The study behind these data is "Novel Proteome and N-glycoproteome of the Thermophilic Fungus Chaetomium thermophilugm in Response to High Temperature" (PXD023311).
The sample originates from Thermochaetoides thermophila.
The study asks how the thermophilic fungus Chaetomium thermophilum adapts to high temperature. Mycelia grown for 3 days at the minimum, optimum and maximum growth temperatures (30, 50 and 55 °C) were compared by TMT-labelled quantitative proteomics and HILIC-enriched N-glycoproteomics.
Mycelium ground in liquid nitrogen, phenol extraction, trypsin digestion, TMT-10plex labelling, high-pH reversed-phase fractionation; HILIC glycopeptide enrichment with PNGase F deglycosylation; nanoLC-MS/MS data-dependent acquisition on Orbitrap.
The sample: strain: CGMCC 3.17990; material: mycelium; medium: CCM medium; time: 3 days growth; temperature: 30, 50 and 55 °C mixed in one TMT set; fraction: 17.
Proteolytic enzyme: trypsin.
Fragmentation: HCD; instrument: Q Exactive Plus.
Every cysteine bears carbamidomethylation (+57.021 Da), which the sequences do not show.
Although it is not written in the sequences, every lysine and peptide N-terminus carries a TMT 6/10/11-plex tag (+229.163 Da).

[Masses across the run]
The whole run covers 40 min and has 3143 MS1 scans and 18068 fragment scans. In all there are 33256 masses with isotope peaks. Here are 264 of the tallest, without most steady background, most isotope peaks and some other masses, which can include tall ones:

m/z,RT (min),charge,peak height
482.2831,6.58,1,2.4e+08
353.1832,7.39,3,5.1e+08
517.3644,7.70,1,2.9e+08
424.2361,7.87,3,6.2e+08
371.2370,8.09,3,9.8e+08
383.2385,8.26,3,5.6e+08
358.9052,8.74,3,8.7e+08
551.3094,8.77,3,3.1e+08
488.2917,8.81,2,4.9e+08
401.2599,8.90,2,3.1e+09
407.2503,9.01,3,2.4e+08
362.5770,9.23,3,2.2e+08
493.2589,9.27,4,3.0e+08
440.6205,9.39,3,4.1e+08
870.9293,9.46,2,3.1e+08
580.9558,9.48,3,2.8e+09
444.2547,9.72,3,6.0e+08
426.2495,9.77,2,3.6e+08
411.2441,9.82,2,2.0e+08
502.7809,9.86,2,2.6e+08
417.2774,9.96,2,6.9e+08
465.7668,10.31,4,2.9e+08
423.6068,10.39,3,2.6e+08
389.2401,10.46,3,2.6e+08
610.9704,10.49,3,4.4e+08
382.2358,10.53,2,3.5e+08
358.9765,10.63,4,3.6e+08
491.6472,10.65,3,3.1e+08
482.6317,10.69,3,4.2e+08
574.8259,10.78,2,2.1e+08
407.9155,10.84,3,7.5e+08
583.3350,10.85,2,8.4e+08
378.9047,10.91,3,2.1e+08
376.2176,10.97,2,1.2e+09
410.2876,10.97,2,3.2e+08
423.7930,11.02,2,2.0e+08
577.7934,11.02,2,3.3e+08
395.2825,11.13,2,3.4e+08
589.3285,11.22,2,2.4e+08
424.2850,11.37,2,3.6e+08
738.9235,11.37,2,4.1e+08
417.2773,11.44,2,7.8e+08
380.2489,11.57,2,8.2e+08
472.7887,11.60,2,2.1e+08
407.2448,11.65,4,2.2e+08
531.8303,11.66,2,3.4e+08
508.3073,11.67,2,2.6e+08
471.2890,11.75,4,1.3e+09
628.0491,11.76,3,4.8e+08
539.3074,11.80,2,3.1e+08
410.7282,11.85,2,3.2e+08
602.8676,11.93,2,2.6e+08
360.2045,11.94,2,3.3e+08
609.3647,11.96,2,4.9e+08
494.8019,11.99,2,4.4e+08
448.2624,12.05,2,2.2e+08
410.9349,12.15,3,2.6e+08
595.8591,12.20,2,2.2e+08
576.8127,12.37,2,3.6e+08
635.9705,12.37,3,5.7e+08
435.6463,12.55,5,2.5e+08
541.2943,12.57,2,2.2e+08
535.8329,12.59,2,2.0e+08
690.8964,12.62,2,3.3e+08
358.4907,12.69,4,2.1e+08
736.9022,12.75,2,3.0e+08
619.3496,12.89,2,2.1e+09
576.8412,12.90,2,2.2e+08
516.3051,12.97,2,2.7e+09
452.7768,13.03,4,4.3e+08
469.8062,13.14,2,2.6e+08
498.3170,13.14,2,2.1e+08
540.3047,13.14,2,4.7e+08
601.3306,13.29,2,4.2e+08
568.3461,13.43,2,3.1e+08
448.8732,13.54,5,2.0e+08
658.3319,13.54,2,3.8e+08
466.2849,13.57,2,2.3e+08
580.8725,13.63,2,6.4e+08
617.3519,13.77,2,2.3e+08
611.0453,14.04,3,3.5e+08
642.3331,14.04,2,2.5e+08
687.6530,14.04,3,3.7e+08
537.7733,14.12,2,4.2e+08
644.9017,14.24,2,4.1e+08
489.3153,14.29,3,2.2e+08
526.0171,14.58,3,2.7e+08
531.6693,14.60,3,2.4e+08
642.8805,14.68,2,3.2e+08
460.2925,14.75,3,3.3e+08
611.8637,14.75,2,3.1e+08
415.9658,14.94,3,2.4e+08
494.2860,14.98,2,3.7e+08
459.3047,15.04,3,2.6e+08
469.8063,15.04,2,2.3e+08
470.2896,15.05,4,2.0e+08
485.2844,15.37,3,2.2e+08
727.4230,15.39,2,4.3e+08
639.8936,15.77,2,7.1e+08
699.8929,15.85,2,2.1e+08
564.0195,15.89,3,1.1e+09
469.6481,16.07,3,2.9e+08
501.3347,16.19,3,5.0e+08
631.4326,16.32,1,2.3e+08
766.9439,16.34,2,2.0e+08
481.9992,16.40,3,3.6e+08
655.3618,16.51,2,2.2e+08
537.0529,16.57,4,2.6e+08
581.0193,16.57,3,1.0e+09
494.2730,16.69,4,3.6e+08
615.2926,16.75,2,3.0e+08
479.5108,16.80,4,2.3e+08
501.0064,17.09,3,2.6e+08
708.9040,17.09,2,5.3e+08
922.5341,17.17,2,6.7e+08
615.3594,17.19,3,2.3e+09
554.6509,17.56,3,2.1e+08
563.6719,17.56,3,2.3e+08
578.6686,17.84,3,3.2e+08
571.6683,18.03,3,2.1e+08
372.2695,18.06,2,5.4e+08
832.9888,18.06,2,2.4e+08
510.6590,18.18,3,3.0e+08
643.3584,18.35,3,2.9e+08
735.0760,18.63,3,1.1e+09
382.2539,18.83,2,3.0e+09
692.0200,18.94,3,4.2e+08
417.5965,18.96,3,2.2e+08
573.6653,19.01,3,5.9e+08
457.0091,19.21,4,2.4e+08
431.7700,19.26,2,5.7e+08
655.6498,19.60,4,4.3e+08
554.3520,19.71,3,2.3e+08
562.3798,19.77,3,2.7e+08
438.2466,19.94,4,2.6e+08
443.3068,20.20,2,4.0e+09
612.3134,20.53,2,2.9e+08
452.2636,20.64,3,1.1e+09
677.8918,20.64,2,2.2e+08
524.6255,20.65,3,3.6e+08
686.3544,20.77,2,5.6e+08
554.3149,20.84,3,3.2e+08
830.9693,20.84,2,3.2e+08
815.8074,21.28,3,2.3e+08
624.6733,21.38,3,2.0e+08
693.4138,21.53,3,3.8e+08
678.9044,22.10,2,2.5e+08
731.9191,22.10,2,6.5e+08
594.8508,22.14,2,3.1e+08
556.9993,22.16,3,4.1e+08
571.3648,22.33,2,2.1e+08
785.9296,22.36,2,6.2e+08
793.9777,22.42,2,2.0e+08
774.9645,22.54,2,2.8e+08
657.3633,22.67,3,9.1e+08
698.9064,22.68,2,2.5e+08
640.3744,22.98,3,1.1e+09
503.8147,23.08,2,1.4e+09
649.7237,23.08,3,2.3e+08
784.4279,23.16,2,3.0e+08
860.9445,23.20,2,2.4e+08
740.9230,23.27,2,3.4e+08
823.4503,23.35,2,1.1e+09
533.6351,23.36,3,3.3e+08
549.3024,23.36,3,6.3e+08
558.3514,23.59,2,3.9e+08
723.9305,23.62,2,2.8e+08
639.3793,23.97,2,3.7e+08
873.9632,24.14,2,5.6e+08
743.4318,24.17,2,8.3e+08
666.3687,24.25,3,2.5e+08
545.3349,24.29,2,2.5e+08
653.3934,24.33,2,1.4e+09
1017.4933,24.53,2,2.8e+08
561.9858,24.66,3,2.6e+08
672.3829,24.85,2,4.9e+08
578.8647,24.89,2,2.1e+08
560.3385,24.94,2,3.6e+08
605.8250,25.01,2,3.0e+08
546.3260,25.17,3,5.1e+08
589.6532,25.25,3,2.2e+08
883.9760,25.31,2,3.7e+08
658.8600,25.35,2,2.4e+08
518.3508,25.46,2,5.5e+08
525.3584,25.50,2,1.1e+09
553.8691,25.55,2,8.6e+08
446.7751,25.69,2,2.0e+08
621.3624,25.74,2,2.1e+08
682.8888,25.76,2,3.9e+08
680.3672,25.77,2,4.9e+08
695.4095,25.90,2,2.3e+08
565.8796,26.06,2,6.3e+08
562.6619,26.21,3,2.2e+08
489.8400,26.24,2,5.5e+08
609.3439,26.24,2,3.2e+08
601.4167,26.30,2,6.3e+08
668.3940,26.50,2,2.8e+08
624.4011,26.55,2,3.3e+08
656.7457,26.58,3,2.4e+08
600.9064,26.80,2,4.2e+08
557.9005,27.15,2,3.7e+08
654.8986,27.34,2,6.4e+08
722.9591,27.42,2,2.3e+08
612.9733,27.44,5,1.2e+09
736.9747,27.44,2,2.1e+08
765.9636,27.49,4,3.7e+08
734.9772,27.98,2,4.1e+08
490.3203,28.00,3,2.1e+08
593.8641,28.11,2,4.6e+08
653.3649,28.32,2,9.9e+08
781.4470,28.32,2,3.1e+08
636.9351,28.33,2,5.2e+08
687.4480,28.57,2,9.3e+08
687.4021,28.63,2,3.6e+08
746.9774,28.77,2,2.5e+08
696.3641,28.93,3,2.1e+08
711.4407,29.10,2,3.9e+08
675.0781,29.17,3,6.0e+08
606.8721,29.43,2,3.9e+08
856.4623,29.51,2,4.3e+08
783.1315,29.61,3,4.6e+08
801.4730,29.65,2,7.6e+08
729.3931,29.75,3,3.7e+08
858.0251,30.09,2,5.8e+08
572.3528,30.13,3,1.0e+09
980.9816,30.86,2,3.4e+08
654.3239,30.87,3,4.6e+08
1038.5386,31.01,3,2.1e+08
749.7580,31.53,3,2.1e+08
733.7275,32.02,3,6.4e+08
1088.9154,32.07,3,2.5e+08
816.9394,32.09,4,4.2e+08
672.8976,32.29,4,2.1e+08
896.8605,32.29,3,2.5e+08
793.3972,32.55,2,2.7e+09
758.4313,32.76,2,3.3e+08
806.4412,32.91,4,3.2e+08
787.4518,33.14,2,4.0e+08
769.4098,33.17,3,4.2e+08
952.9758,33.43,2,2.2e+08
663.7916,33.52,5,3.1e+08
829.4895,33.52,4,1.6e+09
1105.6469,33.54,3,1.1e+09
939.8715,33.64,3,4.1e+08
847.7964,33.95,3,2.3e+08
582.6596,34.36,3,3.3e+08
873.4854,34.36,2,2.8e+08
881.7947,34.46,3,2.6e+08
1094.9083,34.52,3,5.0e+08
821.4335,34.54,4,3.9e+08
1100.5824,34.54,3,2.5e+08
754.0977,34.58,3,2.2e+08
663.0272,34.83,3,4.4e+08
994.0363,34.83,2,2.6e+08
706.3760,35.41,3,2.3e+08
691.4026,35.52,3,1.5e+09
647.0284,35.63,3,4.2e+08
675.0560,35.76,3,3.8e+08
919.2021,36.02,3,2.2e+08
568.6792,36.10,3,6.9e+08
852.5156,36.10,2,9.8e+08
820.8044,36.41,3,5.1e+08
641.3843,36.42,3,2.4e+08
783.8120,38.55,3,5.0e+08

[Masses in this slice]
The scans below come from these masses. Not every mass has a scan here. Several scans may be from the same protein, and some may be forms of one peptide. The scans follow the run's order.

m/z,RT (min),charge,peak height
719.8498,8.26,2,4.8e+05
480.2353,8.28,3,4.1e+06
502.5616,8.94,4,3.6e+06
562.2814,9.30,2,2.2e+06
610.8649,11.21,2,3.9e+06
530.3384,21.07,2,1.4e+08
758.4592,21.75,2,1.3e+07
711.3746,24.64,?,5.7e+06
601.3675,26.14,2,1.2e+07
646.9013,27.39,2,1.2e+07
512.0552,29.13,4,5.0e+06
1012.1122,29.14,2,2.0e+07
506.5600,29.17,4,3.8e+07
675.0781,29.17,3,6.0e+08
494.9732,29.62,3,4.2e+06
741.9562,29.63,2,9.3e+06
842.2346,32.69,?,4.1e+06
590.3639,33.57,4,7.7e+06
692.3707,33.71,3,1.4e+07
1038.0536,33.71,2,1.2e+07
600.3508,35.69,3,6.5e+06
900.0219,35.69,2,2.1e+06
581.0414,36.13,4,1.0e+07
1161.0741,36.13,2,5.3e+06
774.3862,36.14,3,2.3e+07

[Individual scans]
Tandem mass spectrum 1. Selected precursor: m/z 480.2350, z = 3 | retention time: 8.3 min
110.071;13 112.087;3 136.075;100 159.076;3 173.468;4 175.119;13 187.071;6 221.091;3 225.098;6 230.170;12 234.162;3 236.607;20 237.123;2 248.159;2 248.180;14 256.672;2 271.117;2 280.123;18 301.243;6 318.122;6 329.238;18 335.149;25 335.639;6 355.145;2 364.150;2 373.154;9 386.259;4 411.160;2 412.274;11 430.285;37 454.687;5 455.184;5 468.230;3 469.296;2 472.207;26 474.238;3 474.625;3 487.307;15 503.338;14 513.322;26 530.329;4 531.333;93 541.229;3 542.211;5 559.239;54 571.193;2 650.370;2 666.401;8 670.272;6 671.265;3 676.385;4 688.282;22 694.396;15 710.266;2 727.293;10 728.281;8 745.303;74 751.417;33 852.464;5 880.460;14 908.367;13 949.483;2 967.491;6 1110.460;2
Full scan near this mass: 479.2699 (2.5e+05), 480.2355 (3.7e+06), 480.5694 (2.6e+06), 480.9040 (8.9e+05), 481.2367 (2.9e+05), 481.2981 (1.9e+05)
Annotation:
* 110.071 = Imm-H
* 112.087 = Imm-R-NH3
* 136.075 = Imm-Y
* 159.076 = internal-GE-CO
* 175.119 = y1
* 187.071 = internal-GE
* 221.091 = internal-YG
* 225.098 = internal-SH
* 230.170 = tag ion
* 236.607 = y3++
* 271.117 = y4-H2O++
* 280.123 = y4++
* 301.243 = a1
* 318.122 = y2-NH3
* 329.238 = b1
* 335.149 = y2
* 335.639 = y5-H2O++
* 364.150 = y6-H2O++
* 373.154 = y6++
* 411.160 = internal-GESH
* 412.274 = b2-H2O
* 430.285 = b2
* 454.687 = y7++
* 455.184 = y3-NH3
* 472.207 = y3
* 503.338 = a3
* 513.322 = b3-H2O
* 531.333 = b3
* 541.229 = y4-H2O
* 542.211 = y4-NH3
* 559.239 = y4
* 666.401 = a4
* 670.272 = y5-H2O
* 676.385 = b4-H2O
* 688.282 = y5
* 694.396 = b4
* 727.293 = y6-H2O
* 728.281 = y6-NH3
* 745.303 = y6
* 751.417 = b5
* 852.464 = a6
* 880.460 = b6
* 908.367 = y7
* 949.483 = b7-H2O
* 967.491 = b7
* 1110.460 = y9
Possible sequences:
1) VTTYGESHCR [99%]

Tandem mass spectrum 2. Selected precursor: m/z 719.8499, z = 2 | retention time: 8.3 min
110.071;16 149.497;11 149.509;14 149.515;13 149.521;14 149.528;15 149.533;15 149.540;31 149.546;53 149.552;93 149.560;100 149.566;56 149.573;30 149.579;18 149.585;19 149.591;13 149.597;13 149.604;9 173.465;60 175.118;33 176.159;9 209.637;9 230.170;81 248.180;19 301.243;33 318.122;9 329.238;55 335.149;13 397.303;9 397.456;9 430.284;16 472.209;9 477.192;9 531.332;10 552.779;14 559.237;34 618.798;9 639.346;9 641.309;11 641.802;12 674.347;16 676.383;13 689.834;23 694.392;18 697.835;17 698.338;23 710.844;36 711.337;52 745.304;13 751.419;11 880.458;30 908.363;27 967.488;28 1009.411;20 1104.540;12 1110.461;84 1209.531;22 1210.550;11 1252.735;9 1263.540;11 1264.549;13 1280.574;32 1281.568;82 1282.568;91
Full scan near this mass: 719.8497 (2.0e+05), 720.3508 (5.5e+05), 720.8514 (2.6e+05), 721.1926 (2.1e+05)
The same neutral mass as scan 1, in a different charge state and at about the same time. Shared peaks include that scan's b7, y1, y2, y3, y4, y6, y7 and y9.
Annotation:
* 110.071 = Imm-H
* 175.118 = y1
* 230.170 = tag ion
* 301.243 = a1
* 318.122 = y2-NH3
* 329.238 = b1
* 335.149 = y2
* 430.284 = b2
* 472.209 = y3
* 531.332 = b3
* 552.779 = b8++
* 559.237 = y4
* 676.383 = b4-H2O
* 694.392 = b4
* 710.844 = precursor-H2O++
* 711.337 = precursor-NH3++
* 745.304 = y6
* 751.419 = b5
* 880.458 = b6
* 908.363 = y7
* 967.488 = b7
* 1009.411 = y8
* 1104.540 = b8
* 1110.461 = y9
Possible sequences:
1) VTTYGESHCR [99%]

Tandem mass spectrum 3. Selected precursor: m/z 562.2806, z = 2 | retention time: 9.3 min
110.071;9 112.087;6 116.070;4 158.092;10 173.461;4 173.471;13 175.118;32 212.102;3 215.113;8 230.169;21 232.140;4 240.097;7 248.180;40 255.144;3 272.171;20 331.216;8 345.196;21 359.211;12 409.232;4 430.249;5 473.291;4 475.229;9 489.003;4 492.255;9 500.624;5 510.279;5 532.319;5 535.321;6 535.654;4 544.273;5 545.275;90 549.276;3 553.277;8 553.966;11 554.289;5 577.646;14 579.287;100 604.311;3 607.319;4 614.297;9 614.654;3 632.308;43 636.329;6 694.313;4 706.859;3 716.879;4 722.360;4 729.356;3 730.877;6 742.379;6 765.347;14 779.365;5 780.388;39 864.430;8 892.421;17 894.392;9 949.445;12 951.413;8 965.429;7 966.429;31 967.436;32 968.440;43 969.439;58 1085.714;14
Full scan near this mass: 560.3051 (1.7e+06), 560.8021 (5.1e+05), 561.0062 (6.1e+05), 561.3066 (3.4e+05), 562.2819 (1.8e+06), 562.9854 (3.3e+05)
Annotation:
* 112.087 = Imm-R-NH3
* 158.092 = y1-NH3
* 175.118 = y1
* 215.113 = y2-NH3
* 230.169 = tag ion
* 232.140 = y2
* 331.216 = a1
* 359.211 = b1
* 430.249 = b2
* 475.229 = y4-NH3
* 492.255 = y4
* 545.275 = b3
* 553.277 = precursor-H2O++
* 579.287 = y5
* 604.311 = a4
* 614.297 = b4-H2O
* 632.308 = b4
* 694.313 = y6
* 729.356 = b5
* 765.347 = y7
* 864.430 = a6
* 892.421 = b6
* 949.445 = b7
Possible sequences:
1) EADSPYGR [99%]

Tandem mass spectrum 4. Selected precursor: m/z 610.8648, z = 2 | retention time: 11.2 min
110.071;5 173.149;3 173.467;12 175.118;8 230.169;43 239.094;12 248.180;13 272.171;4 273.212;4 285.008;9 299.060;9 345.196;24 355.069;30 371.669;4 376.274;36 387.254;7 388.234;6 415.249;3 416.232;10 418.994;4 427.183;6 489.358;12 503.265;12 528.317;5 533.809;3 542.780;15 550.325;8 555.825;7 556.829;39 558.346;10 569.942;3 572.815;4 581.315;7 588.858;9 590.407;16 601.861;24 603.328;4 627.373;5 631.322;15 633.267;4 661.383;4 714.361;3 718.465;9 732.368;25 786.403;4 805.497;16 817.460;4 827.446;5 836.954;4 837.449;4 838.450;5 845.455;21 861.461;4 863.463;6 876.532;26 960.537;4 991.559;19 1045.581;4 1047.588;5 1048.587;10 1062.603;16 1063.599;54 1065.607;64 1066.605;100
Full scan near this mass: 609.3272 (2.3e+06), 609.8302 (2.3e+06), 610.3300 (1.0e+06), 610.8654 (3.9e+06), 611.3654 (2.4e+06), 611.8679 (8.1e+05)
Annotation:
* 230.169 = tag ion
* 345.196 = b1
* 376.274 = y1
* 388.234 = a2
* 416.232 = b2
* 489.358 = y2
* 503.265 = b3
* 590.407 = y3
* 601.861 = precursor-H2O++
* 603.328 = a4
* 631.322 = b4
* 714.361 = b5-H2O
* 718.465 = y4
* 732.368 = b5
* 805.497 = y5
* 817.460 = a6
* 827.446 = b6-H2O
* 845.455 = b6
* 876.532 = y6
Possible sequences:
1) DASQTIK [99%]

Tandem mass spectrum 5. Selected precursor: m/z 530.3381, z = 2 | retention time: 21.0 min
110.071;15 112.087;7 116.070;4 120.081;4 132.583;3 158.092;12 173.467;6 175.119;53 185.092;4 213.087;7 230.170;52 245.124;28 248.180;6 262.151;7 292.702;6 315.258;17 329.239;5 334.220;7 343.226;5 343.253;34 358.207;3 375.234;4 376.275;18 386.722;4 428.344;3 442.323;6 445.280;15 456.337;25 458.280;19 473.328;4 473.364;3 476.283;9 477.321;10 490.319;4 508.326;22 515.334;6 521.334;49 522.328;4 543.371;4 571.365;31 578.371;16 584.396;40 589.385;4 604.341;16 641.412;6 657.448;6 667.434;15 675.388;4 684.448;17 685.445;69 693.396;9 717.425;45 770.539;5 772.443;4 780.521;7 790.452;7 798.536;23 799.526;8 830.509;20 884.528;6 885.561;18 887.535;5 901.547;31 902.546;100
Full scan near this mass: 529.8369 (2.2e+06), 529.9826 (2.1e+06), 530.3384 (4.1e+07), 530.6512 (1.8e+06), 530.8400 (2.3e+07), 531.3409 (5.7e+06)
Annotation:
* 112.087 = Imm-R-NH3
* 158.092 = y1-NH3
* 175.119 = y1
* 230.170 = tag ion
* 245.124 = y2-NH3
* 262.151 = y2
* 315.258 = a1
* 343.253 = b1
* 358.207 = y3-NH3
* 375.234 = y3
* 428.344 = a2
* 456.337 = b2
* 476.283 = y4
* 521.334 = precursor-H2O++
* 584.396 = b3
* 604.341 = y5
* 657.448 = a4
* 667.434 = b4-H2O
* 685.445 = b4
* 717.425 = y6
* 780.521 = b5-H2O
* 798.536 = b5
* 885.561 = b6
Possible sequences:
1) LLQTISR [99%]

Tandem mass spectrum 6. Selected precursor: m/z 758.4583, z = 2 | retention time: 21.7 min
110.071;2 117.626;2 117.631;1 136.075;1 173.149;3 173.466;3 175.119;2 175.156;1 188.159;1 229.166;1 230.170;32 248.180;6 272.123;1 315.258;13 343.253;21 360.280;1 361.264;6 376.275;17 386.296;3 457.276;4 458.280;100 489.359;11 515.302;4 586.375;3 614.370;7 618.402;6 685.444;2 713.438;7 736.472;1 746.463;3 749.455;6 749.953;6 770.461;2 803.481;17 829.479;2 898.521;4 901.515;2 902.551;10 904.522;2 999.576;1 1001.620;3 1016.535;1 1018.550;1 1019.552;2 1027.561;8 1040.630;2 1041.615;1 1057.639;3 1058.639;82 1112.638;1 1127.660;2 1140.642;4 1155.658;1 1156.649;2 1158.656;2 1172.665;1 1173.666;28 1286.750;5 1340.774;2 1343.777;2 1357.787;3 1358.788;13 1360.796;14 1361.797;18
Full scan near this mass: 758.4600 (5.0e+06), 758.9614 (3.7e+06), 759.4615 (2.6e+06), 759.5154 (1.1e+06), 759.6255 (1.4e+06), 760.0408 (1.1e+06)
Annotation:
* 230.170 = tag ion
* 272.123 = internal-N[Deamidated]GV
* 315.258 = a1
* 343.253 = b1
* 376.275 = y1
* 458.280 = b2
* 489.359 = y2
* 515.302 = b3
* 586.375 = a4
* 614.370 = b4
* 618.402 = y3
* 685.444 = a5
* 713.438 = b5
* 746.463 = y4
* 749.455 = precursor-H2O++
* 749.953 = precursor-NH3++
* 770.461 = b6
* 803.481 = y5
* 898.521 = b7
* 902.551 = y6
* 1001.620 = y7
* 1027.561 = b8
* 1040.630 = y8-H2O
* 1041.615 = y8-NH3
* 1058.639 = y8
* 1140.642 = b9
* 1155.658 = y9-H2O
* 1156.649 = y9-NH3
* 1173.666 = y9
Possible sequences:
1) IN[Deamidated]GVVGQELK [99%]

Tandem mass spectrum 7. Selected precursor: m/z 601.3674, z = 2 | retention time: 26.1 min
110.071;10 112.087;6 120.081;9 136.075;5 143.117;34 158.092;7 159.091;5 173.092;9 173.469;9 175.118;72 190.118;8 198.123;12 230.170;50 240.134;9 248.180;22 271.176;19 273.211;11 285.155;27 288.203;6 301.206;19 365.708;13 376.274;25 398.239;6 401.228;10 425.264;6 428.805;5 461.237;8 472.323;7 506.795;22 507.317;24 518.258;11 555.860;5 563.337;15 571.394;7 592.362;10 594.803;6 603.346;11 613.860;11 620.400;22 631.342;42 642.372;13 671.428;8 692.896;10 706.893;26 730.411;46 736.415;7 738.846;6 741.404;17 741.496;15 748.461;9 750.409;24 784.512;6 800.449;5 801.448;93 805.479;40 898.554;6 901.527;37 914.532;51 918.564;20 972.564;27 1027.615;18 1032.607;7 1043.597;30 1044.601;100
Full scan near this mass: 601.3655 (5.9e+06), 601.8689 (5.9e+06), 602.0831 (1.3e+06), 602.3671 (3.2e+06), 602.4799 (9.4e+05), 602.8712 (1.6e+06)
Annotation:
* 112.087 = Imm-R-NH3
* 158.092 = y1-NH3
* 175.118 = y1
* 230.170 = tag ion
* 271.176 = y2-NH3
* 273.211 = a1
* 288.203 = y2
* 301.206 = b1
* 461.237 = b2
* 472.323 = y4
* 518.258 = b3
* 571.394 = y5
* 592.362 = precursor-H2O++
* 603.346 = a4
* 631.342 = b4
* 730.411 = b5
* 741.496 = y7
* 801.448 = b6
* 901.527 = y8
* 914.532 = b7
* 1027.615 = b8
Possible sequences:
1) ACGIVAILR [99%]

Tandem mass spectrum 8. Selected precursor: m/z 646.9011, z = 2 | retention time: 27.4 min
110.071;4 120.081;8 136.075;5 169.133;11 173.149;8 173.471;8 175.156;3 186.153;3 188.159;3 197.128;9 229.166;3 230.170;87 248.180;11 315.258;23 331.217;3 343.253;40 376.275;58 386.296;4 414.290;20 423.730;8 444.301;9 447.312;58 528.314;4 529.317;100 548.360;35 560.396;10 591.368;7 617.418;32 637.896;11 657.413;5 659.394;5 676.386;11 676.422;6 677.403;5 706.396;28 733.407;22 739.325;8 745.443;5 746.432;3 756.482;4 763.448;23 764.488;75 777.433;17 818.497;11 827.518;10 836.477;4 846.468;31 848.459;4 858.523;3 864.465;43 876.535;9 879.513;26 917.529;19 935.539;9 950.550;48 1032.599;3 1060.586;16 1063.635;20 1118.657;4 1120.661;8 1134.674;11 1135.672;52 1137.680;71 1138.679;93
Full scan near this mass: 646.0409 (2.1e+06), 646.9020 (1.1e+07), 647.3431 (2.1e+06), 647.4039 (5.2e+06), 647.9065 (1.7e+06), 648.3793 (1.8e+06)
Annotation:
* 120.081 = Imm-F
* 230.170 = tag ion
* 315.258 = a1
* 343.253 = b1
* 376.275 = y1
* 386.296 = a2
* 414.290 = b2
* 447.312 = y2
* 529.317 = b3
* 560.396 = y3
* 617.418 = y4
* 637.896 = precursor-H2O++
* 676.386 = b4
* 733.407 = b5
* 764.488 = y5
* 879.513 = y6
* 917.529 = b7
* 950.550 = y7
Possible sequences:
1) LADFGIAK [90%]
2) LADFGLAK [10%]
Leucine and isoleucine cannot be told apart here.

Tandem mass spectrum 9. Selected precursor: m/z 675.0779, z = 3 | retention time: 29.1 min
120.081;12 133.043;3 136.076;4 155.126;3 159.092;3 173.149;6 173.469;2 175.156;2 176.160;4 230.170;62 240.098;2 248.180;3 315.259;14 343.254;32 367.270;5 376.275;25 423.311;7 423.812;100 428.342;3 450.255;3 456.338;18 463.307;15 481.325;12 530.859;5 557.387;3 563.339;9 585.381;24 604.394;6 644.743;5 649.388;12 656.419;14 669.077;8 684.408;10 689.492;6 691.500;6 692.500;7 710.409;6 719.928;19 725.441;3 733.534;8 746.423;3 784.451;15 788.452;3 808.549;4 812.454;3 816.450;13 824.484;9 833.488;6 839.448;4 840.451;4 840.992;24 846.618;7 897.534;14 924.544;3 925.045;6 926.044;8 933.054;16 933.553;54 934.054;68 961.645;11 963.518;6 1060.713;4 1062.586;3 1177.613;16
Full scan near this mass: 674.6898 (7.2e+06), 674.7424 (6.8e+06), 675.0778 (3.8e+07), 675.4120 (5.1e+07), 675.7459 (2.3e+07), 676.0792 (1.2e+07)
Annotation:
* 120.081 = Imm-F
* 133.043 = Imm-C(cam)
* 230.170 = tag ion
* 315.259 = a1
* 343.254 = b1
* 367.270 = y2++
* 376.275 = y1
* 423.812 = y3++
* 428.342 = a2
* 456.338 = b2
* 481.325 = y4++
* 530.859 = y5++
* 557.387 = a3
* 585.381 = b3
* 604.394 = y6++
* 656.419 = b4
* 669.077 = precursor-H2O+++
* 684.408 = y7++
* 719.928 = y8++
* 733.534 = y2
* 784.451 = y9++
* 788.452 = a5
* 816.450 = b5
* 824.484 = b10++
* 840.992 = y10++
* 846.618 = y3
* 961.645 = y4
* 963.518 = b6
* 1060.713 = y5
* 1062.586 = b7
* 1177.613 = b8
Possible sequences:
1) LLEACFVDLKK [99%]

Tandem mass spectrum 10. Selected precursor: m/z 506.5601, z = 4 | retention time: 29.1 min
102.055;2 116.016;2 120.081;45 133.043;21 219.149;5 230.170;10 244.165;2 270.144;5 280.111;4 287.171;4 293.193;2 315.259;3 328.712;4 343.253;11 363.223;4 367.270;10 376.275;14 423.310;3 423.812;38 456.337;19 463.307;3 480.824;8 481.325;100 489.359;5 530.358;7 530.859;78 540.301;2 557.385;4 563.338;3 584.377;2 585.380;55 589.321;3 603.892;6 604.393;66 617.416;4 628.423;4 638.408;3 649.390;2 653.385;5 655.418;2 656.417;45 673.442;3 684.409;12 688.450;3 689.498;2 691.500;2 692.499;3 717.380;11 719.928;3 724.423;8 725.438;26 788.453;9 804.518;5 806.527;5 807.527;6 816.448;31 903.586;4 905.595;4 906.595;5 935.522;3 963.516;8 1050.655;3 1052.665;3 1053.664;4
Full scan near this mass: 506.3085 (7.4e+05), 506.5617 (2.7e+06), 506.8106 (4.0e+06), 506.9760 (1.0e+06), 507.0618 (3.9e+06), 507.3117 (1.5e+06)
Same neutral mass as scan 9, at another charge and at about the same time. Shared peaks include scan 9's y1, y2++, y3++, y4++, y5++, y6++, y7++ and y8++.
Annotation:
* 102.055 = Imm-E
* 120.081 = Imm-F
* 133.043 = Imm-C(cam)
* 230.170 = tag ion
* 315.259 = a1
* 343.253 = b1
* 367.270 = y2++
* 376.275 = y1
* 423.812 = y3++
* 456.337 = b2
* 481.325 = y4++
* 530.859 = y5++
* 557.385 = a3
* 585.380 = b3
* 604.393 = y6++
* 628.423 = a4
* 638.408 = b4-H2O
* 656.417 = b4
* 684.409 = y7++
* 719.928 = y8++
* 788.453 = a5
* 816.448 = b5
* 935.522 = a6
* 963.516 = b6
Possible sequences:
1) LLEACFVDLKK [99%]

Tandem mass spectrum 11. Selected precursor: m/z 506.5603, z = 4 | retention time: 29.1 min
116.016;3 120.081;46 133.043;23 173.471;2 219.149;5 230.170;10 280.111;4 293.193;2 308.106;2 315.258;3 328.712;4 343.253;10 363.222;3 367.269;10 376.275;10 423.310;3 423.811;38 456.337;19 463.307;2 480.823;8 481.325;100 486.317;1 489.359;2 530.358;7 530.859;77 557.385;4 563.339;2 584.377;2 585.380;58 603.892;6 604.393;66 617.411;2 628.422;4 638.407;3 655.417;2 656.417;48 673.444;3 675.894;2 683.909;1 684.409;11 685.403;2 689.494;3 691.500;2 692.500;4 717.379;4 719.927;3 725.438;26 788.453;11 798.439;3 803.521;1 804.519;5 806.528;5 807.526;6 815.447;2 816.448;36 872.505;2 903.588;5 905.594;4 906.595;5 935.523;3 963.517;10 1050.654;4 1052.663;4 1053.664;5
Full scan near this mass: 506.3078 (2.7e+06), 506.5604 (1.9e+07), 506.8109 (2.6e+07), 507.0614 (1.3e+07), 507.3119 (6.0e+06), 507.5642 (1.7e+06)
Same neutral mass as scan 9, in a different charge state and at about the same time. The peaks in common include scan 9's y1, y2++, y3++, y4++, y5++, y6++, y7++ and y8++.
Annotation:
* 120.081 = Imm-F
* 133.043 = Imm-C(cam)
* 230.170 = tag ion
* 280.111 = internal-CF-CO
* 308.106 = internal-CF
* 315.258 = a1
* 343.253 = b1
* 367.269 = y2++
* 376.275 = y1
* 423.811 = y3++
* 456.337 = b2
* 481.325 = y4++
* 530.859 = y5++
* 557.385 = a3
* 585.380 = b3
* 604.393 = y6++
* 628.422 = a4
* 638.407 = b4-H2O
* 656.417 = b4
* 675.894 = y7-NH3++
* 684.409 = y7++
* 719.927 = y8++
* 788.453 = a5
* 798.439 = b5-H2O
* 816.448 = b5
* 935.523 = a6
* 963.517 = b6
Possible sequences:
1) LLEACFVDLKK [99%]

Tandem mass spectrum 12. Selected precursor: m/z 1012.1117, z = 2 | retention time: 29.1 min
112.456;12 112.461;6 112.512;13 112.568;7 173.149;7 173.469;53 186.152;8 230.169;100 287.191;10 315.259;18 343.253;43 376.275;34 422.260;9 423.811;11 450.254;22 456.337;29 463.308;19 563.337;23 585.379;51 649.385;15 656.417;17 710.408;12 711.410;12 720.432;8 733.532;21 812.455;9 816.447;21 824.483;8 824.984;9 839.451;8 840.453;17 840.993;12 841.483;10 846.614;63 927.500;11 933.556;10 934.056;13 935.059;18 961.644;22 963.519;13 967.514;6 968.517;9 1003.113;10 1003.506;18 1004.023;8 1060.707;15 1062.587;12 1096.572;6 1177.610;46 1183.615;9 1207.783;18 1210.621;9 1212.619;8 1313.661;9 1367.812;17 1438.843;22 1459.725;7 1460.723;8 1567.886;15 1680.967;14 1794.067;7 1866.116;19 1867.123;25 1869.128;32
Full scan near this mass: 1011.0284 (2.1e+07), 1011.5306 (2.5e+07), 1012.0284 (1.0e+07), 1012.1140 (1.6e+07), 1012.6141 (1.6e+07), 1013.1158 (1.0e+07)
Same neutral mass as scan 10, in a different charge state and at about the same time. Recurring here: scan 10's b1, b2, b3, b4, b5, b6 and y1.
Annotation:
* 230.169 = tag ion
* 315.259 = a1
* 343.253 = b1
* 376.275 = y1
* 456.337 = b2
* 585.379 = b3
* 656.417 = b4
* 711.410 = y8-NH3++
* 733.532 = y2
* 816.447 = b5
* 824.483 = b10++
* 824.984 = b10++ isotope
* 840.993 = y10++
* 846.614 = y3
* 961.644 = y4
* 963.519 = b6
* 1003.113 = precursor-H2O++
* 1060.707 = y5
* 1062.587 = b7
* 1177.610 = b8
* 1207.783 = y6
* 1367.812 = y7
* 1438.843 = y8
* 1567.886 = y9
* 1680.967 = y10
Possible sequences:
1) LLEACFVDLKK [99%]

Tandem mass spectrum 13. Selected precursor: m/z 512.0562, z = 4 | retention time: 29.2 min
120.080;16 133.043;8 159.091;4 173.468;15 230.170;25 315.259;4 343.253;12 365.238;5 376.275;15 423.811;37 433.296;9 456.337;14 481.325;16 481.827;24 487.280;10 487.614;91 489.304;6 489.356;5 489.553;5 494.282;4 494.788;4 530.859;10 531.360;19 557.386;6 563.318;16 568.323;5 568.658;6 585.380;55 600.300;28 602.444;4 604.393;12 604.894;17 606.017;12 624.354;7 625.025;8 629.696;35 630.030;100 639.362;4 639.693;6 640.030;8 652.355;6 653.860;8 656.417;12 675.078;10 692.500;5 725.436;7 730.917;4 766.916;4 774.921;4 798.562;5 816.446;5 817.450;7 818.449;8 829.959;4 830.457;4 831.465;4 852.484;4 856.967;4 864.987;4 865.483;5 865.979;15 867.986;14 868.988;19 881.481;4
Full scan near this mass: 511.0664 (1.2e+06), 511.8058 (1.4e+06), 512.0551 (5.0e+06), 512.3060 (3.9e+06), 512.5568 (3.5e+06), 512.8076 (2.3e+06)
Annotation: -
Possible sequences: unassigned

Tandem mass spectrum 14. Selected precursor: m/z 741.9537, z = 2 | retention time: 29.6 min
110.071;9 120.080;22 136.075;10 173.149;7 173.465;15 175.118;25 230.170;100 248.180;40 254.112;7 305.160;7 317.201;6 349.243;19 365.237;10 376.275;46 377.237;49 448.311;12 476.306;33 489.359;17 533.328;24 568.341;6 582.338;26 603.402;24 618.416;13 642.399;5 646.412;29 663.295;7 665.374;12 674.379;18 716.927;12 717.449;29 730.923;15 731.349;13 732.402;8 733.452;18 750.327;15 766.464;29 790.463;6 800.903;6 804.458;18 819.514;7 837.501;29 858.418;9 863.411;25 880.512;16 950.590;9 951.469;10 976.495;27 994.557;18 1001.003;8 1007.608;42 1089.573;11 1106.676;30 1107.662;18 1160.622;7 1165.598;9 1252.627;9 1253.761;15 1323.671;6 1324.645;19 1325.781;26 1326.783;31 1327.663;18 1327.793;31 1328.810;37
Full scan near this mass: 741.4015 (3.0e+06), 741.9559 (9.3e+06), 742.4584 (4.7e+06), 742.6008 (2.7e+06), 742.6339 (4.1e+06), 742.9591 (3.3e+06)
Annotation:
* 120.080 = Imm-F
* 136.075 = Imm-Y
* 230.170 = tag ion
* 349.243 = a1
* 376.275 = y1
* 377.237 = b1
* 448.311 = a2
* 476.306 = b2
* 489.359 = y2
* 533.328 = b3
* 603.402 = y3
* 618.416 = a4
* 646.412 = b4
* 717.449 = b5
* 766.464 = y4
* 837.501 = y5
* 880.512 = b6
* 950.590 = y6
* 994.557 = b7
* 1007.608 = y7
* 1106.676 = y8
Possible sequences:
1) FVGLAYNLK [99%]

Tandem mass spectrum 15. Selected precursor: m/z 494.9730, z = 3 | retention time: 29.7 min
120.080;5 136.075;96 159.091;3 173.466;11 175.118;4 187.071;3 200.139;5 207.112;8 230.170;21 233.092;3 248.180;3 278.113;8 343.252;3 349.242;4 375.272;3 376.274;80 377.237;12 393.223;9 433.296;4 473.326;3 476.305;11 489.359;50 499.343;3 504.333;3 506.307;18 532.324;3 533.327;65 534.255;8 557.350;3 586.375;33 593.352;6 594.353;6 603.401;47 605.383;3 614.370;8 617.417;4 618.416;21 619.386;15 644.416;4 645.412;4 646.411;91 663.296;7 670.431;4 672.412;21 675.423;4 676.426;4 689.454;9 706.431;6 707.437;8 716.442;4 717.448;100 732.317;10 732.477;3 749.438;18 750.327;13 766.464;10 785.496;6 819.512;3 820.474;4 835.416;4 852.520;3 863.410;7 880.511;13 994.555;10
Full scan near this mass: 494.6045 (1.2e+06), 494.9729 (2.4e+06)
Same neutral mass as scan 14, at another charge and at about the same time. Recurring here: scan 14's b4, b5, b6, b7, y1, y2, y3 and y4.
Annotation:
* 120.080 = Imm-F
* 136.075 = Imm-Y
* 230.170 = tag ion
* 278.113 = internal-YN
* 349.242 = a1
* 376.274 = y1
* 377.237 = b1
* 476.305 = b2
* 489.359 = y2
* 533.327 = b3
* 586.375 = y3-NH3
* 603.401 = y3
* 618.416 = a4
* 646.411 = b4
* 689.454 = a5
* 717.448 = b5
* 749.438 = y4-NH3
* 766.464 = y4
* 820.474 = y5-NH3
* 852.520 = a6
* 880.511 = b6
* 994.555 = b7
Possible sequences:
1) FVGLAYNLK [99%]

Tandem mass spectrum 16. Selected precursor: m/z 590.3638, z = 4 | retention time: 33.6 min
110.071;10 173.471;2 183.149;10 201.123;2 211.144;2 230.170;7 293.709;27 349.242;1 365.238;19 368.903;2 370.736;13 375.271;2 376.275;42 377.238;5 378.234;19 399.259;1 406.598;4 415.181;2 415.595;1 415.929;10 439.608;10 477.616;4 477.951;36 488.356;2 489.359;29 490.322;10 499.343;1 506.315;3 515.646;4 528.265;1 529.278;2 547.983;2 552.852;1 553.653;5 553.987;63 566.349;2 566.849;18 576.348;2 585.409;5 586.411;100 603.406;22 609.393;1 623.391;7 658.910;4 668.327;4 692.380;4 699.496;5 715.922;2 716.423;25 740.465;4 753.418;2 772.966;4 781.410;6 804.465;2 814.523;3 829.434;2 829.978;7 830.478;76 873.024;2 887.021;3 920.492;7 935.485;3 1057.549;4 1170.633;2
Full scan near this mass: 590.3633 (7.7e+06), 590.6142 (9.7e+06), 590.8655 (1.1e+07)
Annotation:
* 110.071 = Imm-H
* 183.149 = internal-LP-CO
* 211.144 = internal-LP
* 230.170 = tag ion
* 293.709 = y3++
* 376.275 = y1
* 489.359 = y2
* 553.653 = b10+++
* 553.987 = b10+++ isotope
* 586.411 = y3
* 699.496 = y4
* 829.978 = b10++
* 830.478 = b10++ isotope
Possible sequences:
1) LWAHSSYKARLPLK selected as M+1 [25%]
2) LWAHSSYKAR[Deamidated]LPLK [15%]
3) other [60%]
A deamidated peptide is hard to tell from a heavier isotope of the unmodified one.

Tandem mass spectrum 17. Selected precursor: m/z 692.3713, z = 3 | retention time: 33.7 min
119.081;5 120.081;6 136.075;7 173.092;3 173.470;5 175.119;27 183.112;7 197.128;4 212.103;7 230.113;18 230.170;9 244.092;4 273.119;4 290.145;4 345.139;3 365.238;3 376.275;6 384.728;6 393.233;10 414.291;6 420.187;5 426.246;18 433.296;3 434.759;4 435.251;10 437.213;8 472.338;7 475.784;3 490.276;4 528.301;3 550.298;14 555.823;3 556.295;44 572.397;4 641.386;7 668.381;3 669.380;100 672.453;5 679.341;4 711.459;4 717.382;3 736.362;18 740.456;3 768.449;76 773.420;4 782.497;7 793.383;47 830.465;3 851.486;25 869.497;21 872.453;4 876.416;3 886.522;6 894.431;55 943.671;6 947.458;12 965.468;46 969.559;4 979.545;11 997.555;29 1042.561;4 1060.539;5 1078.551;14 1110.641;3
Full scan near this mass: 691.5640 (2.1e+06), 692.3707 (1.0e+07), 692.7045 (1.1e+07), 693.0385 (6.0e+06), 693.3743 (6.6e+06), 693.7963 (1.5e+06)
Annotation:
* 120.081 = Imm-F
* 136.075 = Imm-Y
* 173.092 = internal-AT
* 175.119 = y1
* 212.103 = internal-TQ-H2O
* 230.113 = internal-TQ
* 230.170 = tag ion
* 244.092 = internal-GGE
* 273.119 = y2-NH3
* 290.145 = y2
* 345.139 = internal-TGGE
* 365.238 = a1
* 393.233 = b1
* 420.187 = y3-NH3
* 437.213 = y3
* 528.301 = a2
* 550.298 = y4
* 556.295 = b2
* 641.386 = a3
* 669.380 = b3
* 679.341 = y5
* 736.362 = y6
* 740.456 = a4
* 768.449 = b4
* 793.383 = y7
* 851.486 = b5-H2O
* 869.497 = b5
* 876.416 = y8-H2O
* 894.431 = y8
* 947.458 = y9-H2O
* 965.468 = y9
* 969.559 = a6
* 979.545 = b6-H2O
* 997.555 = b6
* 1060.539 = y10-H2O
* 1078.551 = y10
* 1110.641 = b7
Possible sequences:
1) YYIVTQLATGGELFDR [99%]

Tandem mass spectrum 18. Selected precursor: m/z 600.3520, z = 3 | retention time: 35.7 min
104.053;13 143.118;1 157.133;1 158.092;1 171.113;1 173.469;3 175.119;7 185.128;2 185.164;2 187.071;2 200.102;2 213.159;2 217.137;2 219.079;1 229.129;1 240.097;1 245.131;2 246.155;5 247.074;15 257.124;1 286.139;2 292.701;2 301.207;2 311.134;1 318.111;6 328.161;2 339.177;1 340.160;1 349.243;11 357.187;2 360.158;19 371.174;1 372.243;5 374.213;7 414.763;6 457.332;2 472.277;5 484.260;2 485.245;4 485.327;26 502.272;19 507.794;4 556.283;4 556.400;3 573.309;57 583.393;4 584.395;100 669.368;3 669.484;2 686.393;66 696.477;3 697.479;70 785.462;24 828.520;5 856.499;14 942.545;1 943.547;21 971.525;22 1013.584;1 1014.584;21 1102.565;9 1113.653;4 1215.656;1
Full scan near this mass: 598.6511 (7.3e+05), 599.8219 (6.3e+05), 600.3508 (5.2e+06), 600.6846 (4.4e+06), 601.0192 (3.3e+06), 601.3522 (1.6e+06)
Annotation:
* 104.053 = Imm-M
* 143.118 = internal-AV-CO
* 157.133 = internal-AL-CO
* 158.092 = y1-NH3
* 171.113 = internal-AV
* 175.119 = y1
* 185.128 = internal-AL
* 185.164 = internal-LV-CO
* 187.071 = internal-DA
* 200.102 = internal-AQ
* 213.159 = internal-LV
* 217.137 = internal-IM-CO
* 219.079 = internal-MD-CO
* 229.129 = y2-NH3
* 245.131 = internal-IM
* 246.155 = y2
* 247.074 = internal-MD
* 257.124 = internal-QQ
* 286.139 = internal-DAV
* 301.207 = b1
* 318.111 = internal-MDA
* 328.161 = internal-AQQ
* 357.187 = y3-NH3
* 360.158 = internal-IMD
* 372.243 = b2
* 374.213 = y3
* 457.332 = a3
* 484.260 = y4-H2O
* 485.245 = y4-NH3
* 485.327 = b3
* 502.272 = y4
* 556.283 = y5-NH3
* 556.400 = a4
* 573.309 = y5
* 584.395 = b4
* 669.368 = y6-NH3
* 669.484 = a5
* 686.393 = y6
* 697.479 = b5
* 785.462 = y7
* 828.520 = b6
* 856.499 = y8
* 943.547 = b7
* 971.525 = y9
* 1014.584 = b8
* 1102.565 = y10
* 1113.653 = b9
* 1215.656 = y11
Possible sequences:
1) AALVIMDAVLAQQAR [99%]

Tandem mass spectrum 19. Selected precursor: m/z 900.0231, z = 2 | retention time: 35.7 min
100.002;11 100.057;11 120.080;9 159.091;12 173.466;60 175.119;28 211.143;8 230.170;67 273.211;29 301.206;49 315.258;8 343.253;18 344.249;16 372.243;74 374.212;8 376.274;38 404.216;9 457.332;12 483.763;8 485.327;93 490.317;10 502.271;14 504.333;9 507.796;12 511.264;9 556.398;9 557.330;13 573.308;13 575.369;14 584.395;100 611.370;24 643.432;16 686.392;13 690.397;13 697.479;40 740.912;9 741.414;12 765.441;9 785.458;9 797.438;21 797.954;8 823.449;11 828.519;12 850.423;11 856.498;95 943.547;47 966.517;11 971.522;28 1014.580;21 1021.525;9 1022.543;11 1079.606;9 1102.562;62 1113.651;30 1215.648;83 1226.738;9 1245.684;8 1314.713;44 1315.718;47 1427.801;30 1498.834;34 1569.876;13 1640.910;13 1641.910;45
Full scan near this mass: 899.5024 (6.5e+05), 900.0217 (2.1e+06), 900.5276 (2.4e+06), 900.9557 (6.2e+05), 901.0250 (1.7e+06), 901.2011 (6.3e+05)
Same neutral mass as scan 18, in a different charge state and at about the same time. Shared peaks include scan 18's y4, y5, y6, y7, y8, y9, y10 and y11.
Annotation:
* 175.119 = y1
* 230.170 = tag ion
* 273.211 = a1
* 301.206 = b1
* 344.249 = a2
* 372.243 = b2
* 374.212 = y3
* 457.332 = a3
* 485.327 = b3
* 502.271 = y4
* 556.398 = a4
* 573.308 = y5
* 584.395 = b4
* 686.392 = y6
* 697.479 = b5
* 740.912 = y14-H2O++
* 741.414 = y14-NH3++
* 785.458 = y7
* 828.519 = b6
* 856.498 = y8
* 943.547 = b7
* 971.522 = y9
* 1014.580 = b8
* 1102.562 = y10
* 1113.651 = b9
* 1215.648 = y11
* 1226.738 = b10
* 1314.713 = y12
* 1315.718 = y12 isotope
* 1427.801 = y13
* 1498.834 = y14
Possible sequences:
1) AALVIMDAVLAQQAR [99%]

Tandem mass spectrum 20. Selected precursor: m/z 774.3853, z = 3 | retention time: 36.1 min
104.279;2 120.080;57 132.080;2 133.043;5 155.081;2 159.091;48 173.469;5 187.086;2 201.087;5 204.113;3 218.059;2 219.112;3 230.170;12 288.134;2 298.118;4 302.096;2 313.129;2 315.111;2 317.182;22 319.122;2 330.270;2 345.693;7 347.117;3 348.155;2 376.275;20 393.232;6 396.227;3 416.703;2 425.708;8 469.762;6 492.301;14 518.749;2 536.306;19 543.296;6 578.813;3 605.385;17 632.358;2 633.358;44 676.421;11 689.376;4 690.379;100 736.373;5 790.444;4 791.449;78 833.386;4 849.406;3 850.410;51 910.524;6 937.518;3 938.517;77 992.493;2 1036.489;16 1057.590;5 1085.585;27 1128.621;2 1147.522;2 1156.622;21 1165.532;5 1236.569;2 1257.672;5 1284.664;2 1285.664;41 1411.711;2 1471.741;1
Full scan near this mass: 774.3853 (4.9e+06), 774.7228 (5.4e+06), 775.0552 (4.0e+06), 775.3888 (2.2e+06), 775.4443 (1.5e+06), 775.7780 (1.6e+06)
Annotation:
* 120.080 = Imm-F
* 133.043 = Imm-C(cam)
* 155.081 = internal-GP
* 159.091 = Imm-W
* 201.087 = internal-AE
* 218.059 = internal-CG
* 219.112 = internal-FA
* 230.170 = tag ion
* 315.111 = internal-CGP
* 317.182 = y3++
* 319.122 = internal-WC-CO
* 345.693 = y4++
* 347.117 = internal-WC
* 348.155 = internal-FAE
* 376.275 = y1
* 393.232 = b1
* 425.708 = y5++
* 492.301 = b2
* 518.749 = y6++
* 536.306 = y2
* 605.385 = b3
* 633.358 = y3
* 676.421 = b4
* 690.379 = y4
* 791.449 = b5
* 833.386 = y5-NH3
* 850.410 = y5
* 910.524 = a6
* 938.517 = b6
* 1036.489 = y6
* 1057.590 = a7
* 1085.585 = b7
* 1128.621 = a8
* 1147.522 = y7-H2O
* 1156.622 = b8
* 1165.532 = y7
* 1236.569 = y8
* 1257.672 = a9
* 1285.664 = b9
* 1471.741 = b10
Possible sequences:
1) YVIADFFAEWCGPCK [99%]

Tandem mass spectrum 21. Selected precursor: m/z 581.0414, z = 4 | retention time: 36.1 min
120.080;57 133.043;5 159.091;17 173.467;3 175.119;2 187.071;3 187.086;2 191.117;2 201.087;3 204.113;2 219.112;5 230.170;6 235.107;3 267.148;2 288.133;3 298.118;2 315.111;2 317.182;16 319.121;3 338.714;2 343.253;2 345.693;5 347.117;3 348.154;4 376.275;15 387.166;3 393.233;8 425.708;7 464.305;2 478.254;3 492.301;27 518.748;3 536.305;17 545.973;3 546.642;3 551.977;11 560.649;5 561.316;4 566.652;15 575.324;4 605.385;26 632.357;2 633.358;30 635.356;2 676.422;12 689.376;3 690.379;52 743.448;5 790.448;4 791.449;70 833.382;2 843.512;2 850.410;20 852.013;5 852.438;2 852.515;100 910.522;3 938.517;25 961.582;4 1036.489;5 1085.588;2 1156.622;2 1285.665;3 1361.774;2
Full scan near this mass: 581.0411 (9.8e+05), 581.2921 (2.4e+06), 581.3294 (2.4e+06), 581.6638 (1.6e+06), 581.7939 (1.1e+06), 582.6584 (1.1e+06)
Same neutral mass as scan 20, at another charge and at about the same time. The peaks in common include scan 20's y3, y3++, y4, y4++, y5, y5++, y6 and y6++.
Annotation:
* 120.080 = Imm-F
* 133.043 = Imm-C(cam)
* 159.091 = Imm-W
* 187.071 = internal-AD
* 191.117 = internal-FA-CO
* 201.087 = internal-AE
* 219.112 = internal-FA
* 230.170 = tag ion
* 315.111 = internal-CGP
* 317.182 = y3++
* 319.121 = internal-WC-CO
* 345.693 = y4++
* 347.117 = internal-WC
* 348.154 = internal-FAE
* 376.275 = y1
* 387.166 = internal-AEW
* 393.233 = b1
* 425.708 = y5++
* 464.305 = a2
* 492.301 = b2
* 518.748 = y6++
* 536.305 = y2
* 605.385 = b3
* 633.358 = y3
* 676.422 = b4
* 690.379 = y4
* 791.449 = b5
* 833.382 = y5-NH3
* 850.410 = y5
* 910.522 = a6
* 938.517 = b6
* 1036.489 = y6
* 1085.588 = b7
* 1156.622 = b8
* 1285.665 = b9
Possible sequences:
1) YVIADFFAEWCGPCK [99%]

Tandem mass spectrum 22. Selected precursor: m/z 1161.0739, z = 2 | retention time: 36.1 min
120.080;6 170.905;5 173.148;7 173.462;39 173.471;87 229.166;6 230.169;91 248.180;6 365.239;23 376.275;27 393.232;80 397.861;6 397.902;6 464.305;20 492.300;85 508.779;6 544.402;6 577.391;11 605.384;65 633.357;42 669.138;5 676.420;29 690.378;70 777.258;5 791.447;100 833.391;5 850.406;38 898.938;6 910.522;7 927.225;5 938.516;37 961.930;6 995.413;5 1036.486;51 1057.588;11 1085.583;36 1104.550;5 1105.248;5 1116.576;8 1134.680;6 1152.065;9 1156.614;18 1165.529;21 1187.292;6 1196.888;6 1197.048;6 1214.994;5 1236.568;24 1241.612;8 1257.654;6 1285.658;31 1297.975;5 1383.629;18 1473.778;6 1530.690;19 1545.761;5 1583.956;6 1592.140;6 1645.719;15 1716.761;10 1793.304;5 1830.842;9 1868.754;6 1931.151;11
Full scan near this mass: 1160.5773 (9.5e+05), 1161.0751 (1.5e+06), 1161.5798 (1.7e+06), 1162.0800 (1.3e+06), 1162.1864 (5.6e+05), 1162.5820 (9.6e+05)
Same neutral mass as scan 20, at another charge and at about the same time. Recurring here: that scan's b9, y1, y3, y4, y5, y6, y7 and y8.
Annotation:
* 120.080 = Imm-F
* 230.169 = tag ion
* 365.239 = a1
* 376.275 = y1
* 393.232 = b1
* 464.305 = a2
* 492.300 = b2
* 577.391 = a3
* 605.384 = b3
* 633.357 = y3
* 676.420 = b4
* 690.378 = y4
* 791.447 = b5
* 850.406 = y5
* 910.522 = a6
* 938.516 = b6
* 1036.486 = y6
* 1057.588 = a7
* 1085.583 = b7
* 1152.065 = precursor-H2O++
* 1156.614 = b8
* 1165.529 = y7
* 1236.568 = y8
* 1285.658 = b9
* 1383.629 = y9
* 1530.690 = y10
* 1645.719 = y11
* 1716.761 = y12
Possible sequences:
1) YVIADFFAEWCGPCK [99%]

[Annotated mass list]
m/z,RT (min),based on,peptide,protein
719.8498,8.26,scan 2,VTTYGESHCR,Chorismate synthase (G0S202)
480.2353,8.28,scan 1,VTTYGESHCR,Chorismate synthase (G0S202)
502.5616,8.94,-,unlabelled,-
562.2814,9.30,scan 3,EADSPYGR,calcium/calmodulin-dependent protein kinase (G0SCM6)
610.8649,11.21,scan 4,DASQTIK,calcium/calmodulin-dependent protein kinase (G0SCM6)
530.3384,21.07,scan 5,LLQTISR,Chorismate synthase (G0S202)
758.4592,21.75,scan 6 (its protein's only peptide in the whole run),IN[Deamidated]GVVGQELK,Large ribosomal subunit protein uL14m (G0S3M0) (rests on one peptide)
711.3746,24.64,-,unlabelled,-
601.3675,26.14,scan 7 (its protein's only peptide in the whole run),ACGIVAILR,Uncharacterized protein (G0SFQ1) (rests on one peptide)
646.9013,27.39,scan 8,LADFGIAK,calcium/calmodulin-dependent protein kinase (G0SCM6)
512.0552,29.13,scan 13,unlabelled,-
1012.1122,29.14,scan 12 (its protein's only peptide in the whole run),LLEACFVDLKK,Malate dehydrogenase (G0S4Z3) (rests on one peptide)
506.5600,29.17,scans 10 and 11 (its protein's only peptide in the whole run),LLEACFVDLKK,Malate dehydrogenase (G0S4Z3) (rests on one peptide)
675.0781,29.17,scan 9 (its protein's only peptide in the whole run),LLEACFVDLKK,Malate dehydrogenase (G0S4Z3) (rests on one peptide)
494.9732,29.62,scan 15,FVGLAYNLK,Acyl-CoA desaturase (G0S862)
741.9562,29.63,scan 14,FVGLAYNLK,Acyl-CoA desaturase (G0S862)
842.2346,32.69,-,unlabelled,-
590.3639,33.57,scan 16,LWAHSSYKARLPLK selected as M+1 (only a guess),"Acyl-CoA desaturase (G0S862), if the peptide is right"
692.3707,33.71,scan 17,YYIVTQLATGGELFDR,calcium/calmodulin-dependent protein kinase (G0SCM6)
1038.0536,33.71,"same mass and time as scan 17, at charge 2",YYIVTQLATGGELFDR,calcium/calmodulin-dependent protein kinase (G0SCM6)
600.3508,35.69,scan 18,AALVIMDAVLAQQAR,Chorismate synthase (G0S202)
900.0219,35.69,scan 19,AALVIMDAVLAQQAR,Chorismate synthase (G0S202)
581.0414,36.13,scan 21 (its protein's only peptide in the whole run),YVIADFFAEWCGPCK,Thioredoxin domain-containing protein (G0SFT6) (rests on one peptide)
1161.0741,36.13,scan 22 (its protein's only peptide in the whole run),YVIADFFAEWCGPCK,Thioredoxin domain-containing protein (G0SFT6) (rests on one peptide)
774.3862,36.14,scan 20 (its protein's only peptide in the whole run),YVIADFFAEWCGPCK,Thioredoxin domain-containing protein (G0SFT6) (rests on one peptide)

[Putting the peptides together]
- Scans 1, 2, 5, 18 and 19: 3 peptides of Chorismate synthase (CTHT_0015480, G0S202, Chaetomium thermophilum). These scans cover residues 10-19, 184-190 and 381-395 of its 427 residues.
- Scans 3, 4, 8 and 17: 4 peptides of calcium/calmodulin-dependent protein kinase (CTHT_0057770, G0SCM6, Chaetomium thermophilum). These scans cover residues 39-46, 92-107, 118-124 and 161-168 of its 413 residues.